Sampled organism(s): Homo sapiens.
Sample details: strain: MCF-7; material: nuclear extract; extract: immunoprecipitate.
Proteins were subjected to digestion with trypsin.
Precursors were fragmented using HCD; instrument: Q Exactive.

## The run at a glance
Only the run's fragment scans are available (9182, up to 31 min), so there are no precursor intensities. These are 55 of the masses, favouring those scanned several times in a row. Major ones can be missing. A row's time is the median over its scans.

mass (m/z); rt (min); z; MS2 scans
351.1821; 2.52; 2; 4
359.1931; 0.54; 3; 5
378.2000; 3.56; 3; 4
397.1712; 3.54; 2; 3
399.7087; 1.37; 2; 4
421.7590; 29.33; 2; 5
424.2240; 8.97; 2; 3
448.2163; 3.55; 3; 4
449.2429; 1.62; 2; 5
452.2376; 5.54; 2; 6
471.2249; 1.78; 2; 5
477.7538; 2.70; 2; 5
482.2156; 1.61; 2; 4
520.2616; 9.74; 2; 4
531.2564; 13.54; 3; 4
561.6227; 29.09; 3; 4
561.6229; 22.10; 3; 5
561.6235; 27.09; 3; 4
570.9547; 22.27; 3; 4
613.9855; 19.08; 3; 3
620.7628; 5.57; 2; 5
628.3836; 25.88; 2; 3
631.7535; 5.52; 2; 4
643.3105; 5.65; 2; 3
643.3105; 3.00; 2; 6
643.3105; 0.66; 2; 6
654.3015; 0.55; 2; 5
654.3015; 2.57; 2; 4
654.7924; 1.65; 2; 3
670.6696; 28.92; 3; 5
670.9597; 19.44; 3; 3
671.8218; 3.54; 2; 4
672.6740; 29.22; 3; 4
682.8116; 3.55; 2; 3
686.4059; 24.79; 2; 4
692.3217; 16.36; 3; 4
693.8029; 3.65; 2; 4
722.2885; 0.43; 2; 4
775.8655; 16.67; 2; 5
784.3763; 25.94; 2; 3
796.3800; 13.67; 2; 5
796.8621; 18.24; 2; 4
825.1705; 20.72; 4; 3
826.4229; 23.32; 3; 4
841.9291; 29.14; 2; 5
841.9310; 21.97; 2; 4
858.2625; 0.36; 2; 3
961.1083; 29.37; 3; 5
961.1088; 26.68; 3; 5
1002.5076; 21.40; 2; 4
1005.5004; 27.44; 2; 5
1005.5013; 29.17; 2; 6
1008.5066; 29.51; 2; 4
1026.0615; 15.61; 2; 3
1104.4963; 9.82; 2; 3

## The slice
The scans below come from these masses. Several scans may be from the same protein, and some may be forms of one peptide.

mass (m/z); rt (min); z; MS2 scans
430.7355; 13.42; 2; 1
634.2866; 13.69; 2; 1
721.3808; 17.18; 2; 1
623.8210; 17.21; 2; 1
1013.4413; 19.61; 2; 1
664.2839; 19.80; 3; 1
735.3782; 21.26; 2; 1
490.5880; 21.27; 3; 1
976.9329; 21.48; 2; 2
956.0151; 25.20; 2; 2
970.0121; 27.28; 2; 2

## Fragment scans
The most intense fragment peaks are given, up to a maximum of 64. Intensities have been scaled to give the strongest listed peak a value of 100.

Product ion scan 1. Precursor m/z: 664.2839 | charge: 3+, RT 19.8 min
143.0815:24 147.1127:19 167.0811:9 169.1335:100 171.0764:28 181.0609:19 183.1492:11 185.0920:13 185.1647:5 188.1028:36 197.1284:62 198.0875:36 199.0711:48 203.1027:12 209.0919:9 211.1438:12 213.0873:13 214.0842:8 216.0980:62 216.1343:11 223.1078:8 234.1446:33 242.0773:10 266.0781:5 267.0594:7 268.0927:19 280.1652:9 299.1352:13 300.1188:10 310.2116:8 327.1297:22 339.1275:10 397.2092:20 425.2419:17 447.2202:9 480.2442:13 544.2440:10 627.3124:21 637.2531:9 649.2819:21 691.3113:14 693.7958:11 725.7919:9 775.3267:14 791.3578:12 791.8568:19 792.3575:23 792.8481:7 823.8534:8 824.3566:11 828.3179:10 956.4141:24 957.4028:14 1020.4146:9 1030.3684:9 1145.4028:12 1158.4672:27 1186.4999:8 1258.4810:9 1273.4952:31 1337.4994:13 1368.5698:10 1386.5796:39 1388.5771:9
Fragment ions:
147.1127  y1+
188.1028  a2+
198.0875  b2-H2O+
199.0711  b2-NH3+
216.0980  b2+
216.1343  y2-H2O+
234.1446  y2+
310.2116  internal PVL
327.1297  b3-H2O+
397.2092  y3+
425.2419  internal PVLD
480.2442  y4-CH4SO+
544.2440  y4+
627.3124  y5-CH4SO+
649.2819  internal PVLDSD(na)
691.3113  y5+
693.7958  y12-CH4SO++
725.7919  y12++
775.3267  y13++
791.8568  y14-CH4SO++
792.3575  y14-CH4SO++ iso1
823.8534  y14++
824.3566  y14++ iso1
1158.4672  y10-CH4SO+
1273.4952  y11-CH4SO+
1337.4994  y11+
1386.5796  y12-CH4SO+
Rank 1: NTEPVLDSDGSYFM(ox)YSK with a sodium ion in place of a proton (+21.982 Da); the site is not settled
Confidence: very likely, 90%
Other possibilities: -

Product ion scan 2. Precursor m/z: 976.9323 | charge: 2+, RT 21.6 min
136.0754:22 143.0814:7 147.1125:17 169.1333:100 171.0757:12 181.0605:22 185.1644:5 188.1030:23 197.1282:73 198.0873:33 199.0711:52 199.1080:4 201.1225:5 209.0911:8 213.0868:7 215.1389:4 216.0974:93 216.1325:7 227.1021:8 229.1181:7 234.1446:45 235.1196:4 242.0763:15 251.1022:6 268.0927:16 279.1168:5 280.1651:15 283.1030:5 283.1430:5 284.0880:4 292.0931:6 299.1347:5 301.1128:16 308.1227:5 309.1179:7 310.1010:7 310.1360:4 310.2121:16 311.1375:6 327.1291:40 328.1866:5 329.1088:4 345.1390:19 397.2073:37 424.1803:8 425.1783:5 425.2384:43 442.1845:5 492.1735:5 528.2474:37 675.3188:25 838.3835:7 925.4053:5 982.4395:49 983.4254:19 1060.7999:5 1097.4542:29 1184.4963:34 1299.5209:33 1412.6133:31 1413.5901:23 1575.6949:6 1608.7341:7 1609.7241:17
Against scan 1, this peptide measures about 37.98 Da lighter. Recurring here: scan 1's b2+, y1+, y2+ and y3+. Moved by the same mass: scan 1's y11+ to 1299.5209.
Fragment ions:
136.0754  immonium Y
147.1125  y1+
169.1333  internal PV-CO
188.1030  a2+
197.1282  internal PV
198.0873  b2-H2O+
199.0711  b2-NH3+
199.1080  internal EP-CO
201.1225  internal LD-CO
209.0911  internal EP-H2O
216.0974  b2+
216.1325  y2-H2O+
227.1021  internal EP
229.1181  internal LD
234.1446  y2+
251.1022  internal SY
279.1168  internal FM
283.1430  internal YF-CO
308.1227  internal GSY
310.2121  internal PVL
311.1375  internal YF
327.1291  b3-H2O+
328.1866  internal VLD
345.1390  b3+
397.2073  y3+
424.1803  b4-H2O+
425.2384  internal PVLD
442.1845  b4+
528.2474  y4+
675.3188  y5+
838.3835  y6+
925.4053  y7+
982.4395  y8+
1097.4542  y9+
1184.4963  y10+
1299.5209  y11+
1412.6133  y12+
1608.7341  y14+
Rank 1: NTEPVLDSDGSYFMYSK
Confidence: near certain, 99%
Other possibilities: -

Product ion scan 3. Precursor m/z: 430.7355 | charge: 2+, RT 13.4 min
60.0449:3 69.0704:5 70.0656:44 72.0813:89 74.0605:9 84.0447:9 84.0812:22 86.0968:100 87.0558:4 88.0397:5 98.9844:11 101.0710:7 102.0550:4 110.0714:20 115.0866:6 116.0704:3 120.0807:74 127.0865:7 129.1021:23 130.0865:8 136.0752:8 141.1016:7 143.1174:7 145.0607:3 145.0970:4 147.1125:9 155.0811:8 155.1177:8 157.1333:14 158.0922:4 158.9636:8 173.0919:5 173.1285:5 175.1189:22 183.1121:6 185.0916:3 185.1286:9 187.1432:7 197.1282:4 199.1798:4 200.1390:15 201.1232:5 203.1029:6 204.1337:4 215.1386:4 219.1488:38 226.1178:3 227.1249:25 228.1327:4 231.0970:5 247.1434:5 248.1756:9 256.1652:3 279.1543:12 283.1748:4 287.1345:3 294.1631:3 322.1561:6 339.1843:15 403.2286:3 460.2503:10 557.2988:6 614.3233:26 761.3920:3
Fragment ions:
70.0656  immonium P
72.0813  immonium V
84.0447  immonium E-H2O
102.0550  immonium E
120.0807  immonium F
127.0865  internal GP-CO
155.0811  internal GP
158.0922  y1-NH3+
175.1189  y1+
219.1488  a2+
247.1434  b2+
279.1543  y5++
287.1345  y2-NH3+
403.2286  y3+
460.2503  y4+
614.3233  y6+
761.3920  y7+
Rank 1: VFGPGVER
Confidence: near certain, 99%
Other possibilities: -
Protein: Filamin-B (FLNB, O75369)

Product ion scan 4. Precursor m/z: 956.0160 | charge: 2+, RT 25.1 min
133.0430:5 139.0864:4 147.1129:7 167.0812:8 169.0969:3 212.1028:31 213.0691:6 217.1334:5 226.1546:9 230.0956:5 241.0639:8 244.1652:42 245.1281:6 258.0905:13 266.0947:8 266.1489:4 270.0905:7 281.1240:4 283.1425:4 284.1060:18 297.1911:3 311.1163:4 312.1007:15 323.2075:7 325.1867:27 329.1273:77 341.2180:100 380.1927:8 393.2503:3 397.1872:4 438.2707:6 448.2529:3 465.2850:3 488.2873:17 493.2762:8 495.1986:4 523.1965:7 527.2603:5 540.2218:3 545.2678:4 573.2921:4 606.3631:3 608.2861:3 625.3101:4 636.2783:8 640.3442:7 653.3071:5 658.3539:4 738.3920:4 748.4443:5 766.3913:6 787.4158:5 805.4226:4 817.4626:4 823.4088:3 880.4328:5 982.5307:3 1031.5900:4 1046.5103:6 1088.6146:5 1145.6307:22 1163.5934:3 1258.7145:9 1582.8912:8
Fragment ions:
133.0430  a1+
147.1129  y1+
169.0969  internal PA
212.1028  internal PN
217.1334  internal FP-CO
226.1546  y2-H2O+
230.0956  a2+
244.1652  y2+
245.1281  internal FP
258.0905  b2+
266.1489  internal PAP
311.1163  b3-H2O+
323.2075  y3-H2O+
325.1867  internal PNL
329.1273  b3+
341.2180  y3+
380.1927  internal PAPN
438.2707  internal PNLL
488.2873  y4+
493.2762  internal PAPNL
523.1965  b5-NH3+
540.2218  b5+
606.3631  internal PAPNLL
625.3101  a6+
636.2783  b6-NH3+
653.3071  b6+
738.3920  a7+
748.4443  y6+
766.3913  b7+
823.4088  b8+
880.4328  b9+
1031.5900  y9+
1046.5103  b11-H2O+
1088.6146  y10+
1145.6307  y11+
1163.5934  b12+
1258.7145  y12+
1582.8912  y15+
Rank 1: C(cam)PAPNLLGGPSVFIFPPK
Confidence: near certain, 99%
Other possibilities: -

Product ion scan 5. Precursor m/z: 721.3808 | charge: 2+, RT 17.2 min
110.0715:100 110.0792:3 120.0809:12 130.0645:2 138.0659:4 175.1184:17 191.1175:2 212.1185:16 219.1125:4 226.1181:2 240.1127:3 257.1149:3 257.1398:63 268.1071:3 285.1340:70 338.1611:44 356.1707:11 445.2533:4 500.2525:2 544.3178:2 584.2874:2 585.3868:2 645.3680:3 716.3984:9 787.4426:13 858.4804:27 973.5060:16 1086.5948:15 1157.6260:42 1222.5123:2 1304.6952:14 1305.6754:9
Fragment ions:
110.0715  immonium H
120.0809  immonium F
175.1184  y1+
191.1175  internal FA-CO
219.1125  internal FA
257.1398  a2+
285.1340  b2+
338.1611  b3-H2O+
356.1707  b3+
445.2533  y4+
544.3178  y5+
584.2874  b5+
645.3680  y6+
716.3984  y7+
787.4426  y8+
858.4804  y9+
973.5060  y10+
1086.5948  y11+
1157.6260  y12+
1304.6952  y13+
Rank 1: HFALDAAATVAAQR
Confidence: near certain, 99%
Other possibilities: -
Protein: Angiomotin (AMOT, Q4VCS5)

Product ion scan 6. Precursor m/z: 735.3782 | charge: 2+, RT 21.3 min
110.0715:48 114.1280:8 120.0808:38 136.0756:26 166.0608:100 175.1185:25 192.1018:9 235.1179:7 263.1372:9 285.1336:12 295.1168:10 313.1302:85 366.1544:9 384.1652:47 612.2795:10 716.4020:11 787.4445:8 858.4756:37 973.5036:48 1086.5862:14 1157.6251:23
Against scan 5, this peptide measures about 27.99 Da heavier. Recurring here: scan 5's y1+, y7+, y8+, y9+, y10+, y11+ and y12+. Moved by the same mass: that scan's b2+ to 313.1302, b3+ to 384.1652, b5+ to 612.2795.
Fragment ions:
110.0715  immonium H
120.0808  immonium F
166.0608  b1+
175.1185  y1+
285.1336  a2+
295.1168  b2-H2O+
313.1302  b2+
366.1544  b3-H2O+
384.1652  b3+
612.2795  b5+
716.4020  y7+
787.4445  y8+
858.4756  y9+
973.5036  y10+
1086.5862  y11+
1157.6251  y12+
Rank 1: (fo)-HFALDAAATVAAQR
Confidence: very likely, 90%
Other possibilities: -
Protein: Angiomotin (AMOT, Q4VCS5)

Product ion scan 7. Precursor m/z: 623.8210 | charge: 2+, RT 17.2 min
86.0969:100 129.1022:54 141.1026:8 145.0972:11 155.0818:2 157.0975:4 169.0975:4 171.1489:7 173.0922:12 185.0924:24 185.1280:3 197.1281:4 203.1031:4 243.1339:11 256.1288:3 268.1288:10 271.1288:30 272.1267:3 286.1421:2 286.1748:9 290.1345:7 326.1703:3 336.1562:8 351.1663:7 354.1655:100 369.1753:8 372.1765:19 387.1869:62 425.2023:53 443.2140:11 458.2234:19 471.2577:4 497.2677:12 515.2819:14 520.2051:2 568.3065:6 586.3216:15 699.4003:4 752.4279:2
Fragment ions: none made
Rank 1: no reliable match

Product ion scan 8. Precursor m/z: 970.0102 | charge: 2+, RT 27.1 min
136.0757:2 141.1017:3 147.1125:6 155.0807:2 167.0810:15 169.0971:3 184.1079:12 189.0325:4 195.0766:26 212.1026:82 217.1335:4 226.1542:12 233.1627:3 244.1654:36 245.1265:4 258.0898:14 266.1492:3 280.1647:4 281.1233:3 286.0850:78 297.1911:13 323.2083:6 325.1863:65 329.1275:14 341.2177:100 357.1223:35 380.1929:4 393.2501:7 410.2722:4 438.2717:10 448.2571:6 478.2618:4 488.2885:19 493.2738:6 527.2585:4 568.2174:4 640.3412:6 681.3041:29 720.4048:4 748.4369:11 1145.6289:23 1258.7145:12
Compared with scan 4, this peptide measures about 27.99 Da heavier. The peaks in common include that scan's y1+, y2+, y3+, y4+, y6+, y11+ and y12+. Shifted by that mass: scan 4's b2+ to 286.0850, b3+ to 357.1223, b5+ to 568.2174, b6+ to 681.3041.
Fragment ions:
141.1017  internal PA-CO
147.1125  y1+
155.0807  internal GP
169.0971  internal PA
184.1079  internal PN-CO
189.0325  b1+
212.1026  internal PN
217.1335  internal FP-CO
226.1542  y2-H2O+
244.1654  y2+
245.1265  internal FP
258.0898  a2+
266.1492  internal PAP
286.0850  b2+
323.2083  y3-H2O+
325.1863  internal PNL
329.1275  a3+
341.2177  y3+
357.1223  b3+
380.1929  internal PAPN
438.2717  internal PNLL
488.2885  y4+
493.2738  internal PAPNL
568.2174  b5+
681.3041  b6+
748.4369  y6+
1145.6289  y11+
1258.7145  y12+
Rank 1: (fo)-C(cam)PAPNLLGGPSVFIFPPK
Confidence: very likely, 90%
Other possibilities: -

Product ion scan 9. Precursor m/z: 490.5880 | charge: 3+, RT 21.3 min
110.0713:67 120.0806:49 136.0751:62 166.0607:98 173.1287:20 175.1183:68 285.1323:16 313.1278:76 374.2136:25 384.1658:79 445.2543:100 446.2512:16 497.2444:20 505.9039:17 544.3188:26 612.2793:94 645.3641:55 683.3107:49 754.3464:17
Same neutral mass as scan 6, in a different charge state and at about the same time. Shared peaks include scan 6's b1+, b2+, b3+, b5+ and y1+.
Fragment ions:
110.0713  immonium H
120.0806  immonium F
166.0607  b1+
175.1183  y1+
285.1323  a2+
313.1278  b2+
374.2136  y3+
384.1658  b3+
445.2543  y4+
497.2444  b4+
544.3188  y5+
612.2793  b5+
645.3641  y6+
683.3107  b6+
754.3464  b7+
Rank 1: (fo)-HFALDAAATVAAQR
Confidence: very likely, 85%
Other possibilities: anything else (long shot, 15%)
Protein: Angiomotin (AMOT, Q4VCS5)

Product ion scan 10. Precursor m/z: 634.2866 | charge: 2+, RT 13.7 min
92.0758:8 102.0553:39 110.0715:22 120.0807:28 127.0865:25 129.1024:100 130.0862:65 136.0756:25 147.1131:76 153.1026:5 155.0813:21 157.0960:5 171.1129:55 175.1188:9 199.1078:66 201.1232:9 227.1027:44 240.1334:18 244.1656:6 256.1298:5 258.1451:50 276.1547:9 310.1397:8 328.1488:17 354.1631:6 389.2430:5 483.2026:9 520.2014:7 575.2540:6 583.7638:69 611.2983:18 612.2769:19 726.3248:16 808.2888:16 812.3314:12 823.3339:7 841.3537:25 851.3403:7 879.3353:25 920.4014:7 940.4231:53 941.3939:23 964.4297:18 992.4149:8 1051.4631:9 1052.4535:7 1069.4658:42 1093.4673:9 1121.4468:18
Fragment ions:
102.0553  immonium E
129.1024  y1-H2O+
130.0862  y1-NH3+
147.1131  y1+
171.1129  a2+
199.1078  b2+
227.1027  internal PE
258.1451  y2-H2O+
276.1547  y2+
310.1397  b3-H2O+
328.1488  b3+
389.2430  y3+
575.2540  y10-NH3++
583.7638  y10++
611.2983  y5+
726.3248  y6+
808.2888  b7+
823.3339  y7-H2O+
841.3537  y7+
851.3403  a8+
879.3353  b8+
940.4231  y8+
992.4149  b9+
1051.4631  y9-H2O+
1052.4535  y9-NH3+
1069.4658  y9+
1093.4673  a10+
1121.4468  b10+
Rank 1: TPEVDDEALEK with a sodium ion in place of a proton (+21.982 Da); the site is not settled
Confidence: very likely, 90%
Other possibilities: -
Protein: Beta-lactoglobulin (LGB, P02754, Bos taurus), a common contaminant

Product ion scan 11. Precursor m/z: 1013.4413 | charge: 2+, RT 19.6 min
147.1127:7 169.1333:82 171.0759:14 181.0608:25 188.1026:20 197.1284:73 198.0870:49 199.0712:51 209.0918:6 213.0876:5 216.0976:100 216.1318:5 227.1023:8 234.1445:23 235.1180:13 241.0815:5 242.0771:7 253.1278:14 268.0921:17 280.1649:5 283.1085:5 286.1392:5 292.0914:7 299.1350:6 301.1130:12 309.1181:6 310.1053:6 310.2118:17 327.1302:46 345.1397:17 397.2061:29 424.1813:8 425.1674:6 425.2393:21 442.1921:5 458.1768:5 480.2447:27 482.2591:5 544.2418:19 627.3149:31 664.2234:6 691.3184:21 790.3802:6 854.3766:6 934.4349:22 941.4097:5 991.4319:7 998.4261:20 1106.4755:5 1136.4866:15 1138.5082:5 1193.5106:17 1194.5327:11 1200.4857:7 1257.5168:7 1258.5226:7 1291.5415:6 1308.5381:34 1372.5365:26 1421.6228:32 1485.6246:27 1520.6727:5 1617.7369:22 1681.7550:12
Compared with scan 1, this peptide measures about 35.04 Da heavier. Shared peaks include scan 1's b2+, y1+, y2+, y3+, y4+ and y5+. Shifted by that mass: scan 1's y11+ to 1372.5365.
Fragment ions:
147.1127  y1+
169.1333  internal PV-CO
188.1026  a2+
197.1284  internal PV
198.0870  b2-H2O+
199.0712  b2-NH3+
209.0918  internal EP-H2O
216.0976  b2+
216.1318  y2-H2O+
227.1023  internal EP
234.1445  y2+
286.1392  internal LD(cam)
310.2118  internal PVL
327.1302  b3-H2O+
345.1397  b3+
397.2061  y3+
424.1813  b4-H2O+
425.1674  b4-NH3+
442.1921  b4+
458.1768  internal YFM(ox)
480.2447  y4-CH4SO+
482.2591  internal PVLD(cam)
544.2418  y4+
627.3149  y5-CH4SO+
691.3184  y5+
790.3802  y6-CH4SO+
854.3766  y6+
934.4349  y8-CH4SO+
941.4097  y7+
998.4261  y8+
1136.4866  y10-CH4SO+
1200.4857  y10+
1308.5381  y11-CH4SO+
1372.5365  y11+
1421.6228  y12-CH4SO+
1485.6246  y12+
1617.7369  y14-CH4SO+
1681.7550  y14+
Rank 1: NTEPVLD(cam)SDGSYFM(ox)YSK
Confidence: toss-up, 55%
Other possibilities: NTEPVLDSD(cam)GSYFM(ox)YSK (long shot, 20%); anything else (long shot, 25%)
The doubt is over which residue is modified.

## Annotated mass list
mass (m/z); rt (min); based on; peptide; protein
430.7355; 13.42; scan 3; VFGPGVER; FLNB
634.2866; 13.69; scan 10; TPEVDDEALEK with a sodium ion in place of a proton (+21.982 Da) (unlocalised); LGB of Bos taurus, a contaminant
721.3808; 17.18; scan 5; HFALDAAATVAAQR; AMOT
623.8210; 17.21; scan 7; no label; -
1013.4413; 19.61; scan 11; NTEPVLD(cam)SDGSYFM(ox)YSK (uncertain); -
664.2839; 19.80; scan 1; NTEPVLDSDGSYFM(ox)YSK with a sodium ion in place of a proton (+21.982 Da) (unlocalised); -
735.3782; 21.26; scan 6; (fo)-HFALDAAATVAAQR; AMOT
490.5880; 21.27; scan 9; (fo)-HFALDAAATVAAQR; AMOT
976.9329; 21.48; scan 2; NTEPVLDSDGSYFMYSK; -
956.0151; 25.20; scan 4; C(cam)PAPNLLGGPSVFIFPPK; -
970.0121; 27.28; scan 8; (fo)-C(cam)PAPNLLGGPSVFIFPPK; -